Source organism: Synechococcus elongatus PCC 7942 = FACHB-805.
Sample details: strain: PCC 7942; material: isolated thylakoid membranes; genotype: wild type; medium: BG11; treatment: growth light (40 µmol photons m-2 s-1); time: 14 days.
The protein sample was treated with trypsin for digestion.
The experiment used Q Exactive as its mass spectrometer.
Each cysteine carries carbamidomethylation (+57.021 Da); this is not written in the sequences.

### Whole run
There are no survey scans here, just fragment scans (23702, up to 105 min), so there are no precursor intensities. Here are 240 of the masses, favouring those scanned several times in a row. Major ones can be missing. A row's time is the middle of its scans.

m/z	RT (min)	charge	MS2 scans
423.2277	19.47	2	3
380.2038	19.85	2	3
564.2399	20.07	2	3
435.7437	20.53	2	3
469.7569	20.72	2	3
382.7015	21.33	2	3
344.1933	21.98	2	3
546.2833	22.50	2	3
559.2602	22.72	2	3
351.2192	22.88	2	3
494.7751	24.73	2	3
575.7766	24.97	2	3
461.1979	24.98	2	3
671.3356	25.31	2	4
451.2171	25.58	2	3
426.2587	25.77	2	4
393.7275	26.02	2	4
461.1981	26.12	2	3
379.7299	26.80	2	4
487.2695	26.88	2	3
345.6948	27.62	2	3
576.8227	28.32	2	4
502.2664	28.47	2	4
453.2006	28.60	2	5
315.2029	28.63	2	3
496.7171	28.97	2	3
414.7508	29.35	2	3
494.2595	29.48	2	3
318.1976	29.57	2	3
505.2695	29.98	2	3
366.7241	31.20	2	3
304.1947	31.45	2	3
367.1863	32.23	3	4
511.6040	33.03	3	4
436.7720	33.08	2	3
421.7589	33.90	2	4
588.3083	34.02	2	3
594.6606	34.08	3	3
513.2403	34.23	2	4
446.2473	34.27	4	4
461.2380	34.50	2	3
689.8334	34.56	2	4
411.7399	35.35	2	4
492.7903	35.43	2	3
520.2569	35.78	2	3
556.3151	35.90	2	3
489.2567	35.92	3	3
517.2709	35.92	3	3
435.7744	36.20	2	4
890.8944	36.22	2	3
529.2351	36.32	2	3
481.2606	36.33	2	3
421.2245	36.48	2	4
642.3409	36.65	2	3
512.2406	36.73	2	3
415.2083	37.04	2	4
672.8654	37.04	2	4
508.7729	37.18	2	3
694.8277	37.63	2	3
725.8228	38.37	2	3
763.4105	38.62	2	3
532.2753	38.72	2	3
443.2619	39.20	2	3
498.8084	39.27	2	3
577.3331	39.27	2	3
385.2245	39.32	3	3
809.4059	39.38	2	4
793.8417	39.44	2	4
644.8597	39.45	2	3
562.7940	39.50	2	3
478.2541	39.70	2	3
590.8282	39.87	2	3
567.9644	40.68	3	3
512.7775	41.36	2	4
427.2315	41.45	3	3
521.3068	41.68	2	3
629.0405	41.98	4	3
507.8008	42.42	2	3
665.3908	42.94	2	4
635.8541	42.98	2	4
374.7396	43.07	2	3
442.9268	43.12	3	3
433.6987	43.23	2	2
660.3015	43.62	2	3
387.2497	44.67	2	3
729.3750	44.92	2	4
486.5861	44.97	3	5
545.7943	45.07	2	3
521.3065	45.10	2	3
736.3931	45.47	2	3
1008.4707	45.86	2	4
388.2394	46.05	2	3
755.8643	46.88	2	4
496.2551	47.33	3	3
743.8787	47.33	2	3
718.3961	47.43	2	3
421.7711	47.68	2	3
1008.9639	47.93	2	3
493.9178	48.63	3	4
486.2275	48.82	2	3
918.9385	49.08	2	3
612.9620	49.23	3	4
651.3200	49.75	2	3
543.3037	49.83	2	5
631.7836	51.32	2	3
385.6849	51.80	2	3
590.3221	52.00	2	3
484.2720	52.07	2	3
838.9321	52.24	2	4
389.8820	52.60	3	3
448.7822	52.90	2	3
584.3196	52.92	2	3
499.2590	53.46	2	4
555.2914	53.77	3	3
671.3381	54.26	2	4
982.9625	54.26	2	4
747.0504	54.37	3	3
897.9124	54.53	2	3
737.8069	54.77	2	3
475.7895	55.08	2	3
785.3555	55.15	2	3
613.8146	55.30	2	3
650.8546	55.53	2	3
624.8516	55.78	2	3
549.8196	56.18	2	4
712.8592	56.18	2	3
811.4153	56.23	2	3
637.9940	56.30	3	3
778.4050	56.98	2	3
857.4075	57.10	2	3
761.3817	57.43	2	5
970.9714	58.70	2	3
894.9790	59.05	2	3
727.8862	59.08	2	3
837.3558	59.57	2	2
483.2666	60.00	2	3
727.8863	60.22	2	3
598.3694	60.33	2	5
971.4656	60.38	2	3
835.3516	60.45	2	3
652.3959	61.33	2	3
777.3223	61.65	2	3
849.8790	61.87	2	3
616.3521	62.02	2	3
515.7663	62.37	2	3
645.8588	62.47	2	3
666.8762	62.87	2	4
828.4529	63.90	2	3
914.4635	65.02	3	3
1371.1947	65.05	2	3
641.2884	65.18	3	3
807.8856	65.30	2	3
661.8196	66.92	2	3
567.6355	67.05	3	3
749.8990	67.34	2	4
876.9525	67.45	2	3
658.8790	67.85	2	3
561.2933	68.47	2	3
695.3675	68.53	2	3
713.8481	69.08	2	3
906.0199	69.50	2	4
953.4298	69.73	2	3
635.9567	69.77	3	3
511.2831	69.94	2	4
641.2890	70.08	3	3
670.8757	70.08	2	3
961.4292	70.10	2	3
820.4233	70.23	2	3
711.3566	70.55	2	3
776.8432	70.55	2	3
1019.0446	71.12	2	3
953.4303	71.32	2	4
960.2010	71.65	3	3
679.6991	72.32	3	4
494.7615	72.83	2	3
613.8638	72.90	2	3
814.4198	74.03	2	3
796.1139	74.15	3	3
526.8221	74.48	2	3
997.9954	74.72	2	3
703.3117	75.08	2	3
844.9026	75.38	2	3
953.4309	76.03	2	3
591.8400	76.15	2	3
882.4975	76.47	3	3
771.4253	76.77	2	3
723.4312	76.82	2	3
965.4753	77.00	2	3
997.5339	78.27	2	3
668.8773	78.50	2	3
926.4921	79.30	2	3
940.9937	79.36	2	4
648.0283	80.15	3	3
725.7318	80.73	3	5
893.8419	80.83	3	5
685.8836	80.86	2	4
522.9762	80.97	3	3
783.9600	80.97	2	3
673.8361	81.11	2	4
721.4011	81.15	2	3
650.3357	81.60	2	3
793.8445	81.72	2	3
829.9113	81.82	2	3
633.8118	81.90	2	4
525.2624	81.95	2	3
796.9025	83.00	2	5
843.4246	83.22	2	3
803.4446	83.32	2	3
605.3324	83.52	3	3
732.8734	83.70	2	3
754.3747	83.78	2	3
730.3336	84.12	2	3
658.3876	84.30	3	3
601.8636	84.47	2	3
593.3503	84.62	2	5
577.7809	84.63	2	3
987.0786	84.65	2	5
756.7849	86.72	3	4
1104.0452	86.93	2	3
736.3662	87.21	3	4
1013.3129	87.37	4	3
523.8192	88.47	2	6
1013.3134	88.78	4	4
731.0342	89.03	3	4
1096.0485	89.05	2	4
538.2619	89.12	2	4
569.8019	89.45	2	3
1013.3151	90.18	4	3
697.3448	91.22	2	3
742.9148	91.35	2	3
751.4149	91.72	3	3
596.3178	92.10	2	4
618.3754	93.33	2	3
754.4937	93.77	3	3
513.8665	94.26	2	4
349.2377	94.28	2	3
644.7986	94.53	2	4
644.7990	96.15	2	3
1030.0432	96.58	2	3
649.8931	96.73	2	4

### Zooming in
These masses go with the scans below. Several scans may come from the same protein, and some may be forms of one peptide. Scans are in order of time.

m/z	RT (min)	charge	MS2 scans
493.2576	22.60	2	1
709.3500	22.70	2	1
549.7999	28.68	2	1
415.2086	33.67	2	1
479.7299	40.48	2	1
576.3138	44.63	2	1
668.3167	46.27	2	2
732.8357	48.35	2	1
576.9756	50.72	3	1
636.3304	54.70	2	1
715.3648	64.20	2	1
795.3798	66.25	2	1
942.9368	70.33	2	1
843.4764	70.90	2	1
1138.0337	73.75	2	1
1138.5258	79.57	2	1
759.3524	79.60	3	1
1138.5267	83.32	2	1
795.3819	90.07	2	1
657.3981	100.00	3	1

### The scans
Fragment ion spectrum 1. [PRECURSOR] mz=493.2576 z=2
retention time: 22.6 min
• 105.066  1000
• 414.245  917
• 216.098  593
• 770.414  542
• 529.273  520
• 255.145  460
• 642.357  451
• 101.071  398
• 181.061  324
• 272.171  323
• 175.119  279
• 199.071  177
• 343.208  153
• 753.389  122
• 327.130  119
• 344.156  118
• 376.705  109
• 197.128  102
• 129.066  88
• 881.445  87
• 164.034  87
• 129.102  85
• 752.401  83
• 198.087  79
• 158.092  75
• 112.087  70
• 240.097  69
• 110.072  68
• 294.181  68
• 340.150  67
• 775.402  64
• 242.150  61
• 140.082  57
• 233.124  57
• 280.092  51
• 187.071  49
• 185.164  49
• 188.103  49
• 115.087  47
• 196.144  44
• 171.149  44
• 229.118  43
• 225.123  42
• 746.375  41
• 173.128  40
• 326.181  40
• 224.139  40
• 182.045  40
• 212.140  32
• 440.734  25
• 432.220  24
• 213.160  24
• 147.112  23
ID: SQQLDAAPR
Match confidence: 99%
Peak annotations: 175.119 y1 | 272.171 y2 | 343.208 y3 | 414.245 y4 | 529.273 y5 | 642.357 y6 | 770.414 y7 | 216.098 b2 | 344.156 b3 | 158.092 y1-NH3 | 255.145 y2-NH3 | 326.181 y3-NH3 | 752.401 y7-H2O | 753.389 y7-NH3 | 376.705 y7-H2O 2+ | 881.445 y8-NH3 | 440.734 y8-H2O 2+ | 198.087 b2-H2O | 199.071 b2-NH3 | 327.130 b3-NH3 | 188.103 a2 | 187.071 int. DA | 229.118 int. LD | 242.150 int. QL | 101.071 imm(Q) | 112.087 imm(R-NH3)

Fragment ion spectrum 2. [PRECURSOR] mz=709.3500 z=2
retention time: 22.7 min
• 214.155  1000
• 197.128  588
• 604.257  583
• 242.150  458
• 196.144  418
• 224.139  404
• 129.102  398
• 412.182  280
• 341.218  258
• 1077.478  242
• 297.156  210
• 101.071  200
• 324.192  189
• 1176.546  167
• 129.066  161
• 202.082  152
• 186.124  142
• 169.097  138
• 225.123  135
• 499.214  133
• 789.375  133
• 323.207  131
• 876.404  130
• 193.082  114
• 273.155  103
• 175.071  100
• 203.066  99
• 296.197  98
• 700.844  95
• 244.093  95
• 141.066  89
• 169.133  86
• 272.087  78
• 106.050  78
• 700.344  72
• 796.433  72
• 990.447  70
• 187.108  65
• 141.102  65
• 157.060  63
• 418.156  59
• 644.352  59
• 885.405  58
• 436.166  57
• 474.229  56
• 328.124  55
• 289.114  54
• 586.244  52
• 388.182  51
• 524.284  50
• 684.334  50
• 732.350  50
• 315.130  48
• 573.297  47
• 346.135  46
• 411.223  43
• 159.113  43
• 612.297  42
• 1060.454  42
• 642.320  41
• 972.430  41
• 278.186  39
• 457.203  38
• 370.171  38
ID: QLVSNSGKPAQDSS
Match confidence: 99%
Peak annotations: 106.050 y1 | 193.082 y2 | 436.166 y4 | 604.257 y6 | 732.350 y7 | 789.375 y8 | 876.404 y9 | 990.447 y10 | 1077.478 y11 | 1176.546 y12 | 242.150 b2 | 341.218 b3 | 175.071 y2-H2O | 418.156 y4-H2O | 586.244 y6-H2O | 972.430 y10-H2O | 1060.454 y11-NH3 | 224.139 b2-H2O | 225.123 b2-NH3 | 323.207 b3-H2O | 324.192 b3-NH3 | 411.223 b4-NH3 | 524.284 b5-H2O | 612.297 b6-NH3 | 796.433 b8-H2O | 101.071 a1 | 214.155 a2 | 700.344 prec-H2O 2+ | 141.102 int. PA-CO | 159.113 int. VS-CO | 169.097 int. PA | 186.124 int. GK | 187.108 int. VS | 202.082 int. SN | 203.066 int. DS | 244.093 int. QD | 273.155 int. SGK | 289.114 int. SNS | 297.156 int. PAQ | 315.130 int. AQD | 346.135 int. SNSG | 388.182 int. VSNS | 412.182 int. PAQD | 499.214 int. PAQDS | 700.844 prec-H2O 2+ isotope

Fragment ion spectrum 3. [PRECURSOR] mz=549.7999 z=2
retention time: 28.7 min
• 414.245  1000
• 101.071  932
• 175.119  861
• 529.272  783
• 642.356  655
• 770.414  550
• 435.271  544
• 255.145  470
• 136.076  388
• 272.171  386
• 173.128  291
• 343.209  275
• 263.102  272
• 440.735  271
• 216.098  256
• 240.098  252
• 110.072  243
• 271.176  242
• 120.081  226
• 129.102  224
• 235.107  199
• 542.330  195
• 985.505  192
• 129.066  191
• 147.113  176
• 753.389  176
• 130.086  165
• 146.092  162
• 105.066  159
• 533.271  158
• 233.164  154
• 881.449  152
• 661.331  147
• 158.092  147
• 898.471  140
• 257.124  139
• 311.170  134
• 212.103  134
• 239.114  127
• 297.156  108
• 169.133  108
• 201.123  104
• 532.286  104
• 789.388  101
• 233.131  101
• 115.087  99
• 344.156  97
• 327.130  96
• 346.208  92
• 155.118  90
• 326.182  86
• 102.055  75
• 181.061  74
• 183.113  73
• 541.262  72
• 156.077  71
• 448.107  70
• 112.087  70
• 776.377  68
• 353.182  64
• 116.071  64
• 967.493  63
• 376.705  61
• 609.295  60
Relative to scan 1, this peptide measures about 113.08 Da heavier. Recurring here: that scan's y1, y2, y3, y4, y5, y6 and y7.
ID: LSQQLDAAPR
Match confidence: 99%
Peak annotations: 175.119 y1 | 272.171 y2 | 343.209 y3 | 414.245 y4 | 529.272 y5 | 642.356 y6 | 770.414 y7 | 898.471 y8 | 985.505 y9 | 201.123 b2 | 158.092 y1-NH3 | 255.145 y2-NH3 | 326.182 y3-NH3 | 753.389 y7-NH3 | 376.705 y7-H2O 2+ | 881.449 y8-NH3 | 440.735 y8-H2O 2+ | 967.493 y9-H2O | 183.113 b2-H2O | 311.170 b3-H2O | 173.128 a2 | 216.098 int. SQ | 257.124 int. QQ | 344.156 int. SQQ | 101.071 imm(Q) | 112.087 imm(R-NH3)

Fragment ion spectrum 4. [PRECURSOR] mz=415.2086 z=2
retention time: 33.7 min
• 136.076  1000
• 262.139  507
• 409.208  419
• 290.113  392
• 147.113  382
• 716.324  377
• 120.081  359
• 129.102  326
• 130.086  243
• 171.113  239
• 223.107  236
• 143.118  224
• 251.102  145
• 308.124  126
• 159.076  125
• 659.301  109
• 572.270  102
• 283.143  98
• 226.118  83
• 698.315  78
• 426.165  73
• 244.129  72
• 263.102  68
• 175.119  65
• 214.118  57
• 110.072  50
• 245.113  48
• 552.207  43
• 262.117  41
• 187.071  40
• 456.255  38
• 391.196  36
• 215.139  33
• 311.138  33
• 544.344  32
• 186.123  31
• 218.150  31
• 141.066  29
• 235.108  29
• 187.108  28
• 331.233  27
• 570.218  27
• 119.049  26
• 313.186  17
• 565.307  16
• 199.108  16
ID: LGSYFDK
Match confidence: 99%
Peak annotations: 147.113 y1 | 262.139 y2 | 409.208 y3 | 572.270 y4 | 659.301 y5 | 716.324 y6 | 171.113 b2 | 129.102 y1-H2O | 130.086 y1-NH3 | 244.129 y2-H2O | 245.113 y2-NH3 | 391.196 y3-H2O | 698.315 y6-H2O | 143.118 a2 | 223.107 int. SY-CO | 235.108 int. FD-CO | 251.102 int. SY | 263.102 int. FD | 283.143 int. YF-CO | 290.113 int. GSY-H2O | 308.124 int. GSY | 311.138 int. YF | 426.165 int. YFD | 120.081 imm(F) | 136.076 imm(Y)

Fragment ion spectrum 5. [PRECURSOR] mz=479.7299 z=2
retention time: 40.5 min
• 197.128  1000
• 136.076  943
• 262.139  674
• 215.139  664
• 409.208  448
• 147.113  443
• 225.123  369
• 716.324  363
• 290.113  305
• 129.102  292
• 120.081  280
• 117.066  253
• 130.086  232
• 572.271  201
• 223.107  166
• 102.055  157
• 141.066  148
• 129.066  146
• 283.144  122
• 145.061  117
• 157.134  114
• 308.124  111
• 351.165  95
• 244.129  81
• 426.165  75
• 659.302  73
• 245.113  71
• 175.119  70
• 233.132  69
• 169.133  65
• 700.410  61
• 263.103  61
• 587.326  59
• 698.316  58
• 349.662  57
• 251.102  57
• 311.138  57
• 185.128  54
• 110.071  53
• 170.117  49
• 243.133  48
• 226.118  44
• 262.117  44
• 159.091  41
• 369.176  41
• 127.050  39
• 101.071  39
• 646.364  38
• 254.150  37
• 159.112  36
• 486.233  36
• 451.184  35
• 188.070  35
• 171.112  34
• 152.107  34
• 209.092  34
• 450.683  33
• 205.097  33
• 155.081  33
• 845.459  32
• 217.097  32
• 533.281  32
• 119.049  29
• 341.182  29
Relative to scan 4, the neutral mass is about 129.04 Da heavier. The peaks in common include scan 4's y1, y2, y3, y4, y5 and y6.
ID: ELGSYFDK
Match confidence: 99%
Peak annotations: 147.113 y1 | 262.139 y2 | 409.208 y3 | 572.271 y4 | 659.302 y5 | 716.324 y6 | 243.133 b2 | 129.102 y1-H2O | 130.086 y1-NH3 | 244.129 y2-H2O | 245.113 y2-NH3 | 698.316 y6-H2O | 349.662 y6-H2O 2+ | 225.123 b2-H2O | 369.176 b4-H2O | 102.055 a1 | 215.139 a2 | 117.066 int. GS-CO | 127.050 int. GS-H2O | 145.061 int. GS | 171.112 int. LG | 223.107 int. SY-CO | 251.102 int. SY | 263.103 int. FD | 283.144 int. YF-CO | 290.113 int. GSY-H2O | 308.124 int. GSY | 311.138 int. YF | 426.165 int. YFD | 120.081 imm(F) | 136.076 imm(Y)

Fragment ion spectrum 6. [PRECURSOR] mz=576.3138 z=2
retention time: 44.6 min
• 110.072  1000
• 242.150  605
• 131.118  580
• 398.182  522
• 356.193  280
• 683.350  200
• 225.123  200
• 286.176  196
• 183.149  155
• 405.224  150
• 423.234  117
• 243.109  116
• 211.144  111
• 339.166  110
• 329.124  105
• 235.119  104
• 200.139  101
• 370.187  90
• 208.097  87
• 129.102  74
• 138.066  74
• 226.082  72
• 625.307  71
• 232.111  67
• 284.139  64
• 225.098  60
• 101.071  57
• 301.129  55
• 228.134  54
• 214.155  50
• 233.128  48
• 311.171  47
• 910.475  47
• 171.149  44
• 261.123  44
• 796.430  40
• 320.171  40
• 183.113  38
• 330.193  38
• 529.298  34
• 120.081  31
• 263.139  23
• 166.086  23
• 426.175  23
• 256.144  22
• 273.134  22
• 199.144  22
ID: LQNIPYHPLG
Match confidence: 99%
Peak annotations: 286.176 y3 | 423.234 y4 | 683.350 y6 | 796.430 y7 | 910.475 y8 | 242.150 b2 | 356.193 b3 | 405.224 y4-H2O | 225.123 b2-NH3 | 339.166 b3-NH3 | 214.155 a2 | 183.149 int. IP-CO | 200.139 int. NI-CO | 211.144 int. IP | 228.134 int. NI | 233.128 int. PY-CO | 235.119 int. HP | 243.109 int. QN | 261.123 int. PY | 273.134 int. YH-CO | 301.129 int. YH | 398.182 int. PYH | 101.071 imm(Q) | 110.072 imm(H)

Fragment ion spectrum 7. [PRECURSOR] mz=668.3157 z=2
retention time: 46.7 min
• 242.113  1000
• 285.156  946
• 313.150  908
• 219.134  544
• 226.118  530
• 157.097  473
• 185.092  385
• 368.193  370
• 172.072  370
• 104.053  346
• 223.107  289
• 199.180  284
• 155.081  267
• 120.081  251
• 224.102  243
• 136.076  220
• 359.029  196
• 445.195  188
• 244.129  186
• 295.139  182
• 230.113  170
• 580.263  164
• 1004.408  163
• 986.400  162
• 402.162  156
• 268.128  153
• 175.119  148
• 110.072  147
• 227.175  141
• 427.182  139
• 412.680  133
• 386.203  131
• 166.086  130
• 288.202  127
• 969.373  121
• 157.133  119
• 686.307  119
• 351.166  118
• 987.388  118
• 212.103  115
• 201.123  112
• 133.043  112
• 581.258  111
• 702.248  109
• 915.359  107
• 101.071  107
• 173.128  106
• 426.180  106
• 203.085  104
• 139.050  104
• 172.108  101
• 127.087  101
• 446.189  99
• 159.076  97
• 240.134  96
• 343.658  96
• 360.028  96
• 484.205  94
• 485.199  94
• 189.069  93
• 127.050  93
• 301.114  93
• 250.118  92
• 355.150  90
ID: NGITQGDCSAIIS
Match confidence: 99%
Peak annotations: 219.134 y2 | 172.072 b2 | 285.156 b3 | 386.203 b4 | 686.307 b7 | 1004.408 b10 | 201.123 y2-H2O | 268.128 b3-NH3 | 368.193 b4-H2O | 915.359 b9-H2O | 986.400 b10-H2O | 987.388 b10-NH3 | 301.114 int. QGD | 402.162 int. TQGD | 101.071 imm(Q) | 133.043 imm(C(cam))

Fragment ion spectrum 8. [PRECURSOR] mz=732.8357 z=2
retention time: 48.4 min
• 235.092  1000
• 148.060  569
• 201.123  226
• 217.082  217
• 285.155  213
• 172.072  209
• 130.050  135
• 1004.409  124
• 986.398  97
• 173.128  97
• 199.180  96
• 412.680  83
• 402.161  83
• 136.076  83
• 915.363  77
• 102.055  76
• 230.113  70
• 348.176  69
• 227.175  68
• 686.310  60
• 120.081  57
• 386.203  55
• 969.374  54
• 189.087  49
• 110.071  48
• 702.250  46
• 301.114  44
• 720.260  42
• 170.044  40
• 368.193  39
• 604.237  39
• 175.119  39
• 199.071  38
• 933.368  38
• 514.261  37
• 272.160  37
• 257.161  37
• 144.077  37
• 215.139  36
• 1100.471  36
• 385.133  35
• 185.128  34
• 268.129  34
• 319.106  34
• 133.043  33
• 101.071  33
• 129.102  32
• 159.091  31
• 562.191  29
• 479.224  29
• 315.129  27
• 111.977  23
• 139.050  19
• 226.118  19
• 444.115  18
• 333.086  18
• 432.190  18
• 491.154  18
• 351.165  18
Relative to scan 7, this peptide measures about 129.04 Da heavier. Recurring here: that scan's b2, b3, b4, b7 and b10. Moved by the same mass: that scan's y2 to 348.176 (y3 here).
ID: NGITQGDCSAIISE
Match confidence: 99%
Peak annotations: 148.060 y1 | 235.092 y2 | 348.176 y3 | 172.072 b2 | 285.155 b3 | 386.203 b4 | 514.261 b5 | 686.310 b7 | 933.368 b9 | 1004.409 b10 | 130.050 y1-H2O | 217.082 y2-H2O | 268.129 b3-NH3 | 368.193 b4-H2O | 915.363 b9-H2O | 986.398 b10-H2O | 1100.471 b11-NH3 | 144.077 a2 | 257.161 a3 | 173.128 int. IS-CO | 185.128 int. AI | 199.180 int. II-CO | 201.123 int. IS | 215.139 int. IT | 227.175 int. II | 230.113 int. TQ | 272.160 int. GIT | 301.114 int. QGD | 319.106 int. CSA | 333.086 int. GDC | 402.161 int. TQGD | 432.190 int. CSAI | 101.071 imm(Q) | 102.055 imm(E) | 133.043 imm(C(cam))

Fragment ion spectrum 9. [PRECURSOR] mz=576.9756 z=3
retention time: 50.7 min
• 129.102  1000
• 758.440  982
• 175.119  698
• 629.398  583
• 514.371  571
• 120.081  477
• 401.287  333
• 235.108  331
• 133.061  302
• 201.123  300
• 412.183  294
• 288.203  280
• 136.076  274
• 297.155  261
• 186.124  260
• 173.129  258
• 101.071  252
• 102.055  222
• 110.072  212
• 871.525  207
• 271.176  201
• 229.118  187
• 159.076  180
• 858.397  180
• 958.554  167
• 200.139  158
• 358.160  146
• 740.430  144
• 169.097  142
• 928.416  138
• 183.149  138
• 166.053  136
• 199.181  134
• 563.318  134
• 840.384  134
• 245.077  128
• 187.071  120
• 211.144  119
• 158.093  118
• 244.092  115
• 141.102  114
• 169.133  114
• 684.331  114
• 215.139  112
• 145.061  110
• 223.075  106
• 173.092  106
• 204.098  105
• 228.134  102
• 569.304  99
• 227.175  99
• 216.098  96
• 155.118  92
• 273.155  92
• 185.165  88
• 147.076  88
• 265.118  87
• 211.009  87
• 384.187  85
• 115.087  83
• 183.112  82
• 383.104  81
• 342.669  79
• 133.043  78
ID: SGKPAQDSSIEDLILR
Match confidence: 99%
Peak annotations: 175.119 y1 | 288.203 y2 | 401.287 y3 | 514.371 y4 | 629.398 y5 | 758.440 y6 | 871.525 y7 | 958.554 y8 | 145.061 b2 | 273.155 b3 | 569.304 b6 | 684.331 b7 | 342.669 b7 2+ | 858.397 b9 | 158.093 y1-NH3 | 271.176 y2-NH3 | 740.430 y6-H2O | 840.384 b9-H2O | 297.155 int. PAQ | 358.160 int. IED | 412.183 int. PAQD | 101.071 imm(Q) | 102.055 imm(E)

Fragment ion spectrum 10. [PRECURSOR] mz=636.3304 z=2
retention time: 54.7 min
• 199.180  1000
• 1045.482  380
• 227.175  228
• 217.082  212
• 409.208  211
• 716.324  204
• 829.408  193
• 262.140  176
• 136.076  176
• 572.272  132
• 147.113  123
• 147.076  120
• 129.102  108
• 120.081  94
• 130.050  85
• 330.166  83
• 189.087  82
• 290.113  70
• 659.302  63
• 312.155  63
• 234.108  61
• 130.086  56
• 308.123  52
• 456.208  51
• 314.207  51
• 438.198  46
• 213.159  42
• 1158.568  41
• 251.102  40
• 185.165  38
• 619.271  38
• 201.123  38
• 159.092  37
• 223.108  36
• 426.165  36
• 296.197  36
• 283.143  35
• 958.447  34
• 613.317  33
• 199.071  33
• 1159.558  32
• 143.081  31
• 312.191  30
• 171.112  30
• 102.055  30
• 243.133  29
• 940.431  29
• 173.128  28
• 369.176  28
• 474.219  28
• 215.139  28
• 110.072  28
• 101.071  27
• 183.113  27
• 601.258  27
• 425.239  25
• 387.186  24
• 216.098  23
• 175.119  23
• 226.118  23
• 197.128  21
Against scan 5, this peptide measures about 313.20 Da heavier. Shared peaks include scan 5's y1, y2, y3, y4, y5 and y6.
ID: IISELGSYFDK
Match confidence: 99%
Peak annotations: 147.113 y1 | 262.140 y2 | 409.208 y3 | 572.272 y4 | 659.302 y5 | 716.324 y6 | 829.408 y7 | 958.447 y8 | 1045.482 y9 | 1158.568 y10 | 227.175 b2 | 314.207 b3 | 129.102 y1-H2O | 130.086 y1-NH3 | 940.431 y8-H2O | 296.197 b3-H2O | 425.239 b4-H2O | 199.180 a2 | 171.112 int. LG | 173.128 int. IS-CO | 183.113 int. IS-H2O | 189.087 int. SE-CO | 199.071 int. SE-H2O | 201.123 int. IS | 215.139 int. EL-CO | 217.082 int. SE | 223.108 int. SY-CO | 243.133 int. EL | 251.102 int. SY | 290.113 int. GSY-H2O | 308.123 int. GSY | 312.155 int. ISE-H2O | 330.166 int. ISE | 387.186 int. SELG | 426.165 int. YFD | 102.055 imm(E) | 120.081 imm(F) | 136.076 imm(Y)

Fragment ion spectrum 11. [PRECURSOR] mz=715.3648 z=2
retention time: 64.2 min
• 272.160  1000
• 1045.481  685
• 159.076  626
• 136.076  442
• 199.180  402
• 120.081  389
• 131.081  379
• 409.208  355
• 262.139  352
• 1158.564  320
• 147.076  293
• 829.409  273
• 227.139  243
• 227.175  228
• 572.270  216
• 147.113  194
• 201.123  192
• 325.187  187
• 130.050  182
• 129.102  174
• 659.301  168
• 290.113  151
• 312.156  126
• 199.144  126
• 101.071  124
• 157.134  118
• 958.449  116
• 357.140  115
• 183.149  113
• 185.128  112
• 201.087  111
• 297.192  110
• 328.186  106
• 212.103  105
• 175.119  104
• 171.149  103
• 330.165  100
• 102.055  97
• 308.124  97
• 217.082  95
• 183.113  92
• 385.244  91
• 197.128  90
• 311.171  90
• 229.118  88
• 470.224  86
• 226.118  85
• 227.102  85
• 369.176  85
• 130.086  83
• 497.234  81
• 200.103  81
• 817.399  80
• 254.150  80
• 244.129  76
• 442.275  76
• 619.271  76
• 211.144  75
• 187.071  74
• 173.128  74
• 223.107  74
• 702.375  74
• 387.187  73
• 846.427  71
Compared with scan 10, the neutral mass is about 158.07 Da heavier. Recurring here: that scan's y2, y3, y4, y5, y7, y8, y9 and y10. Shifted by that mass: scan 10's b2 to 385.244 (b4 here).
ID: SAIISELGSYFDK
Match confidence: 99%
Peak annotations: 147.113 y1 | 262.139 y2 | 409.208 y3 | 572.270 y4 | 659.301 y5 | 829.409 y7 | 958.449 y8 | 1045.481 y9 | 1158.564 y10 | 159.076 b2 | 272.160 b3 | 385.244 b4 | 129.102 y1-H2O | 130.086 y1-NH3 | 244.129 y2-H2O | 254.150 b3-H2O | 131.081 a2 | 157.134 int. AI-CO | 173.128 int. IS-CO | 183.113 int. IS-H2O | 185.128 int. AI | 199.180 int. II-CO | 201.123 int. IS | 217.082 int. SE | 227.175 int. II | 290.113 int. GSY-H2O | 308.124 int. GSY | 312.156 int. ISE-H2O | 330.165 int. ISE | 387.187 int. SELG | 102.055 imm(E) | 120.081 imm(F) | 136.076 imm(Y)

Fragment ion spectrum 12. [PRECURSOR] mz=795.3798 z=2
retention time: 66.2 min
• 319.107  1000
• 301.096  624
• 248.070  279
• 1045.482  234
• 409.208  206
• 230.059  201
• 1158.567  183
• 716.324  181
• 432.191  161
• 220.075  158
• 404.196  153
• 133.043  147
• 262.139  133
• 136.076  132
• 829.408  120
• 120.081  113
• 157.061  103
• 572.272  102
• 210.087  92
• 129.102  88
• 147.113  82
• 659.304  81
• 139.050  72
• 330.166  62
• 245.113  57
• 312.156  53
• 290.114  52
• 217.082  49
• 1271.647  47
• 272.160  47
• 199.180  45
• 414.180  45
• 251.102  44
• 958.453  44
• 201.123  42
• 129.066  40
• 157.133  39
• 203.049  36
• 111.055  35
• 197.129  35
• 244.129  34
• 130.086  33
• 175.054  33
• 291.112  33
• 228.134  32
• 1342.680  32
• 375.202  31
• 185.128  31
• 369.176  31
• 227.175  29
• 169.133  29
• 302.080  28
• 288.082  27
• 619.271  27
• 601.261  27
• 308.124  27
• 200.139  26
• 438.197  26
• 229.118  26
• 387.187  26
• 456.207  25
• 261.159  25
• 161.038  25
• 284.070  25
Relative to scan 11, the neutral mass is about 160.03 Da heavier. The peaks in common include scan 11's y2, y3, y4, y5, y7, y8, y9 and y10. Shifted by that mass: that scan's b2 to 319.107 (b3 here), b3 to 432.191 (b4 here).
ID: CSAIISELGSYFDK
Match confidence: 99%
Peak annotations: 147.113 y1 | 262.139 y2 | 409.208 y3 | 572.272 y4 | 659.304 y5 | 716.324 y6 | 829.408 y7 | 958.453 y8 | 1045.482 y9 | 1158.567 y10 | 1271.647 y11 | 1342.680 y12 | 248.070 b2 | 319.107 b3 | 432.191 b4 | 129.102 y1-H2O | 130.086 y1-NH3 | 244.129 y2-H2O | 245.113 y2-NH3 | 230.059 b2-H2O | 301.096 b3-H2O | 414.180 b4-H2O | 133.043 a1 | 220.075 a2 | 291.112 a3 | 404.196 a4 | 157.133 int. AI-CO | 185.128 int. AI | 199.180 int. II-CO | 201.123 int. IS | 217.082 int. SE | 227.175 int. II | 251.102 int. SY | 272.160 int. SAI | 290.114 int. GSY-H2O | 308.124 int. GSY | 312.156 int. ISE-H2O | 330.166 int. ISE | 387.187 int. SELG | 120.081 imm(F) | 136.076 imm(Y)

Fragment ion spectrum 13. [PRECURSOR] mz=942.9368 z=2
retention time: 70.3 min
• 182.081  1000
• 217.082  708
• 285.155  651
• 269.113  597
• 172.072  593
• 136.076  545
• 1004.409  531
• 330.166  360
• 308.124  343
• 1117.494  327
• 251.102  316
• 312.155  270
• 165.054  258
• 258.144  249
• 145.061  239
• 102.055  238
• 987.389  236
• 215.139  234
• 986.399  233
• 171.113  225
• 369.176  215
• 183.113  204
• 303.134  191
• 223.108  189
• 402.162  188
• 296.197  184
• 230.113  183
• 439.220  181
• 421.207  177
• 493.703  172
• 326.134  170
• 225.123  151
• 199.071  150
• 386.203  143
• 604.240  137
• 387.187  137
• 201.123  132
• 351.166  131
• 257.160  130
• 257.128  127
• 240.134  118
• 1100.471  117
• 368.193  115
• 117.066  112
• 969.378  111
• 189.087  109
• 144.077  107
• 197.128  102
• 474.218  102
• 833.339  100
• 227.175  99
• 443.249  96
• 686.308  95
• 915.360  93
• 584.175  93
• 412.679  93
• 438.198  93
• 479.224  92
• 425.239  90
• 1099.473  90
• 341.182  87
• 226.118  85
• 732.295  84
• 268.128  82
Against scan 8, this peptide measures about 420.20 Da heavier. The peaks in common include scan 8's b2, b3, b4, b7 and b10.
ID: NGITQGDCSAIISELGSY
Match confidence: 99%
Peak annotations: 182.081 y1 | 269.113 y2 | 326.134 y3 | 439.220 y4 | 172.072 b2 | 285.155 b3 | 386.203 b4 | 686.308 b7 | 1004.409 b10 | 1117.494 b11 | 251.102 y2-H2O | 308.124 y3-H2O | 421.207 y4-H2O | 268.128 b3-NH3 | 368.193 b4-H2O | 369.176 b4-NH3 | 915.360 b9-H2O | 986.399 b10-H2O | 987.389 b10-NH3 | 1099.473 b11-H2O | 1100.471 b11-NH3 | 144.077 a2 | 257.160 a3 | 117.066 int. GS-CO | 145.061 int. GS | 171.113 int. GI | 183.113 int. IS-H2O | 189.087 int. SE-CO | 197.128 int. IT-H2O | 199.071 int. SE-H2O | 201.123 int. IS | 215.139 int. IT | 217.082 int. SE | 227.175 int. II | 230.113 int. TQ | 240.134 int. LGS-H2O | 258.144 int. LGS | 312.155 int. ISE-H2O | 330.166 int. ISE | 387.187 int. SELG | 402.162 int. TQGD | 443.249 int. IISE | 102.055 imm(E) | 136.076 imm(Y)

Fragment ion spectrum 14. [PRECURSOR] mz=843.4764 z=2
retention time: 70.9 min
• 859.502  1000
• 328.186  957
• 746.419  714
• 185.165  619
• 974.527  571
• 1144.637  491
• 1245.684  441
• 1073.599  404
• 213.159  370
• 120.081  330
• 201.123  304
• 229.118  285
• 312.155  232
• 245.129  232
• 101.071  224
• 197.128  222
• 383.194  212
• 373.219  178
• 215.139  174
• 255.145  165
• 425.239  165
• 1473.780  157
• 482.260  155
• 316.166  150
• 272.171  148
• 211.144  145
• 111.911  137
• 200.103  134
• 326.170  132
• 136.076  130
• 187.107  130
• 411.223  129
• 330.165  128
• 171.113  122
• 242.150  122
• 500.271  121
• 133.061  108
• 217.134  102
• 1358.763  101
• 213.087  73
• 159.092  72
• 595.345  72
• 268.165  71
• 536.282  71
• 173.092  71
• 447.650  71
ID: VLDLTAVDLPLYTPR
Match confidence: 99%
Peak annotations: 272.171 y2 | 373.219 y3 | 536.282 y4 | 746.419 y6 | 859.502 y7 | 974.527 y8 | 1073.599 y9 | 1144.637 y10 | 1245.684 y11 | 1358.763 y12 | 213.159 b2 | 328.186 b3 | 255.145 y2-NH3 | 595.345 b6-H2O | 185.165 a2 | 171.113 int. AV | 173.092 int. TA | 197.128 int. LT-H2O | 201.123 int. LD-CO | 211.144 int. LP | 215.139 int. LT | 229.118 int. LD | 312.155 int. DLT-H2O | 326.170 int. DLP | 330.165 int. DLT | 425.239 int. VDLP | 136.076 imm(Y)

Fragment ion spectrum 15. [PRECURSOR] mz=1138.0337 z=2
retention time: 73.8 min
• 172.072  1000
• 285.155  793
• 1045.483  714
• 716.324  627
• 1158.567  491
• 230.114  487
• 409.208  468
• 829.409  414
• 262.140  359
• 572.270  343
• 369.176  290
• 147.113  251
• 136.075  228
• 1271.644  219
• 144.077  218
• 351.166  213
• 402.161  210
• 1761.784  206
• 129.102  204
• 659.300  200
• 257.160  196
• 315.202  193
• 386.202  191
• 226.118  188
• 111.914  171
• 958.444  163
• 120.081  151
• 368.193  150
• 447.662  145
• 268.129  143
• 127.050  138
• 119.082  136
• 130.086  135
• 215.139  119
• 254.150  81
Compared with scan 13, this peptide measures about 390.19 Da heavier. The peaks in common include that scan's b2, b3 and b4. Shifted by that mass: scan 13's y1 to 572.270 (y4 here), y2 to 659.300 (y5 here), y3 to 716.324 (y6 here), y4 to 829.409 (y7 here).
ID: NGITQGDCSAIISELGSYFDK
Match confidence: 99%
Peak annotations: 147.113 y1 | 262.140 y2 | 409.208 y3 | 572.270 y4 | 659.300 y5 | 716.324 y6 | 829.409 y7 | 958.444 y8 | 1045.483 y9 | 1158.567 y10 | 1271.644 y11 | 1761.784 y16 | 172.072 b2 | 285.155 b3 | 386.202 b4 | 129.102 y1-H2O | 130.086 y1-NH3 | 268.129 b3-NH3 | 368.193 b4-H2O | 369.176 b4-NH3 | 144.077 a2 | 257.160 a3 | 215.139 int. IT | 230.114 int. TQ | 402.161 int. TQGD | 120.081 imm(F) | 136.075 imm(Y)

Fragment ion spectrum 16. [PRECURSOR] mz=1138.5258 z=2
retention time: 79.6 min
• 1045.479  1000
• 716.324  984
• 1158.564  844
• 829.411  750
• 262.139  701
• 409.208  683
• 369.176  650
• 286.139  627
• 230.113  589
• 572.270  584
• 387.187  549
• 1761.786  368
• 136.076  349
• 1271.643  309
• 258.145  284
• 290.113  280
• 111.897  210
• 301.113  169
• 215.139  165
Relative to scan 15, the neutral mass is about 0.98 Da heavier. Shared peaks include that scan's y2, y3, y6, y7, y9, y10, y11 and y16. Shifted by that mass: scan 15's b3 to 286.139, b4 to 387.187.
ID: N(+0.98)GITQGDCSAIISELGSYFDK
Match confidence: 95%
Peak annotations: 262.139 y2 | 409.208 y3 | 716.324 y6 | 829.411 y7 | 1045.479 y9 | 1158.564 y10 | 1271.643 y11 | 1761.786 y16 | 286.139 b3 | 387.187 b4 | 572.270 b6 | 369.176 b4-H2O | 258.145 a3 | 215.139 int. IT | 230.113 int. TQ | 301.113 int. QGD | 136.076 imm(Y)

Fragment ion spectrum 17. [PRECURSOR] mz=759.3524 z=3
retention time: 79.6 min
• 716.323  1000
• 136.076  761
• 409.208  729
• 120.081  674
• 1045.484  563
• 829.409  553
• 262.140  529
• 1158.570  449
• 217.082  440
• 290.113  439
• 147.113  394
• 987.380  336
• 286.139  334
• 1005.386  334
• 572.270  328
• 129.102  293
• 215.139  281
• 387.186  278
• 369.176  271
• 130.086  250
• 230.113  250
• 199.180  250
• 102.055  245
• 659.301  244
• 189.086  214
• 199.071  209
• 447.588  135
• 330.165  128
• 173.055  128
The same neutral mass as scan 16, in a different charge state and at about the same time. Shared peaks include that scan's b4, b6, y2, y3, y6, y7, y9 and y10.
ID: N(+0.98)GITQGDCSAIISELGSYFDK
Match confidence: 98%
Peak annotations: 147.113 y1 | 262.140 y2 | 409.208 y3 | 659.301 y5 | 716.323 y6 | 829.409 y7 | 1045.484 y9 | 1158.570 y10 | 173.055 b2 | 286.139 b3 | 387.186 b4 | 572.270 b6 | 1005.386 b10 | 129.102 y1-H2O | 130.086 y1-NH3 | 369.176 b4-H2O | 987.380 b10-H2O | 189.086 int. SE-CO | 199.071 int. SE-H2O | 215.139 int. IT | 217.082 int. SE | 230.113 int. TQ | 330.165 int. ISE | 102.055 imm(E) | 120.081 imm(F) | 136.076 imm(Y)

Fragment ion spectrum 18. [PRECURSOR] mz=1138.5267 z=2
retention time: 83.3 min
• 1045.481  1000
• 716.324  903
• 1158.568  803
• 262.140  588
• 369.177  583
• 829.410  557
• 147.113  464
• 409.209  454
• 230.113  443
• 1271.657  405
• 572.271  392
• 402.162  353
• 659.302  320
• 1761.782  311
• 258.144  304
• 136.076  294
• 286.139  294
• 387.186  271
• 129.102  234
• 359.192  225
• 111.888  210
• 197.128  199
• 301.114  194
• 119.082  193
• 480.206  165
Same precursor as scan 16, but 4 min later. Recurring here: that scan's y2, y3, y6, y7, y9, y10, y11 and y16.
ID: N(+0.98)GITQGDCSAIISELGSYFDK
Match confidence: 95%
Peak annotations: 147.113 y1 | 262.140 y2 | 409.209 y3 | 659.302 y5 | 716.324 y6 | 829.410 y7 | 1045.481 y9 | 1158.568 y10 | 1271.657 y11 | 1761.782 y16 | 286.139 b3 | 387.186 b4 | 572.271 b6 | 129.102 y1-H2O | 369.177 b4-H2O | 258.144 a3 | 359.192 a4 | 230.113 int. TQ | 301.114 int. QGD | 402.162 int. TQGD | 136.076 imm(Y)

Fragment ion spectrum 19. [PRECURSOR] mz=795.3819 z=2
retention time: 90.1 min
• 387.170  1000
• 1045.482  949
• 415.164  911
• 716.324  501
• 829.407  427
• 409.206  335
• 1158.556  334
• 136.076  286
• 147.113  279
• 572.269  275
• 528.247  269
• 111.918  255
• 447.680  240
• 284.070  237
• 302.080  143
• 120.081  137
Same precursor as scan 12, but 24 min later. Recurring here: that scan's y1, y3, y4, y6, y7, y9 and y10.
ID: CSAIISELGSYFDK
Match confidence: 99%
Peak annotations: 147.113 y1 | 409.206 y3 | 572.269 y4 | 716.324 y6 | 829.407 y7 | 1045.482 y9 | 1158.556 y10 | 120.081 imm(F) | 136.076 imm(Y)

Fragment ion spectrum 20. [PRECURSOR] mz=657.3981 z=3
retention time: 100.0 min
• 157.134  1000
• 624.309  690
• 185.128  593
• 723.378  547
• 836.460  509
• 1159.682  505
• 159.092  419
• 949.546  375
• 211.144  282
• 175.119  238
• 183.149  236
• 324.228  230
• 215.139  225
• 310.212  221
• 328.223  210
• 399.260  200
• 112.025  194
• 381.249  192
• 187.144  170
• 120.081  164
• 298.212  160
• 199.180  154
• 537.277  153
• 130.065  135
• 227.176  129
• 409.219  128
ID: AILTLLWPLLLVSQSFR
Match confidence: 99%
Peak annotations: 175.119 y1 | 409.219 y3 | 537.277 y4 | 624.309 y5 | 723.378 y6 | 836.460 y7 | 949.546 y8 | 1159.682 y10 | 185.128 b2 | 298.212 b3 | 399.260 b4 | 381.249 b4-H2O | 157.134 a2 | 183.149 int. PL-CO | 187.144 int. LT-CO | 199.180 int. IL-CO | 211.144 int. PL | 215.139 int. LT | 227.176 int. IL | 310.212 int. ILT-H2O | 324.228 int. PLL | 328.223 int. ILT | 120.081 imm(F) | 159.092 imm(W)

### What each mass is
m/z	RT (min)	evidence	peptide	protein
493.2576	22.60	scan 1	SQQLDAAPR	NADPH-dependent FMN reductase-like domain-containing protein (Q31NG4)
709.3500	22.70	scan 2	QLVSNSGKPAQDSS	NADPH-dependent FMN reductase-like domain-containing protein (Q31NG4)
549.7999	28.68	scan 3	LSQQLDAAPR	NADPH-dependent FMN reductase-like domain-containing protein (Q31NG4)
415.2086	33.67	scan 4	LGSYFDK	cpcB1 (or a close relative)
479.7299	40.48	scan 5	ELGSYFDK	cpcB1 (or a close relative)
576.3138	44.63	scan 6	LQNIPYHPLG	NADPH-dependent FMN reductase-like domain-containing protein (Q31NG4)
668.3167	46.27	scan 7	NGITQGDCSAIIS	cpcB1 (or a close relative)
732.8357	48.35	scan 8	NGITQGDCSAIISE	cpcB1 (or a close relative)
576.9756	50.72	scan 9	SGKPAQDSSIEDLILR	NADPH-dependent FMN reductase-like domain-containing protein (Q31NG4)
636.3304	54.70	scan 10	IISELGSYFDK	cpcB1 (or a close relative)
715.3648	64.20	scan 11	SAIISELGSYFDK	cpcB1 (or a close relative)
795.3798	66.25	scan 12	CSAIISELGSYFDK	cpcB1 (or a close relative)
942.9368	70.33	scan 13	NGITQGDCSAIISELGSY	cpcB1 (or a close relative)
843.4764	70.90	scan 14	VLDLTAVDLPLYTPR	NADPH-dependent FMN reductase-like domain-containing protein (Q31NG4)
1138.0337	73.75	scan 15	NGITQGDCSAIISELGSYFDK	cpcB1 (or a close relative)
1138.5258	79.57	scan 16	N(+0.98)GITQGDCSAIISELGSYFDK	cpcB1 (or a close relative)
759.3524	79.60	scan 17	N(+0.98)GITQGDCSAIISELGSYFDK	cpcB1 (or a close relative)
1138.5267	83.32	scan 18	N(+0.98)GITQGDCSAIISELGSYFDK	cpcB1 (or a close relative)
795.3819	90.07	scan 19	CSAIISELGSYFDK	cpcB1 (or a close relative)
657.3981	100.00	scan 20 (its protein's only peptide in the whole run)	AILTLLWPLLLVSQSFR	Uncharacterized protein (Q31QZ0) (rests on one peptide)

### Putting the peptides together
- Scans 1, 2, 3, 6, 9 and 14: 6 peptides of NADPH-dependent FMN reductase-like domain-containing protein (Synpcc7942_1375, Q31NG4). These scans cover residues 35-49, 63-72 and 143-173 of its 173 residues.
- Scans 4, 5, 7, 8, 10, 11, 12, 13, 15, 16, 17, 18 and 19: 9 peptides of C-phycocyanin beta subunit (cpcB1, P06539). These scans cover residues 147-167 of its 173 residues. Each could also come from a close relative.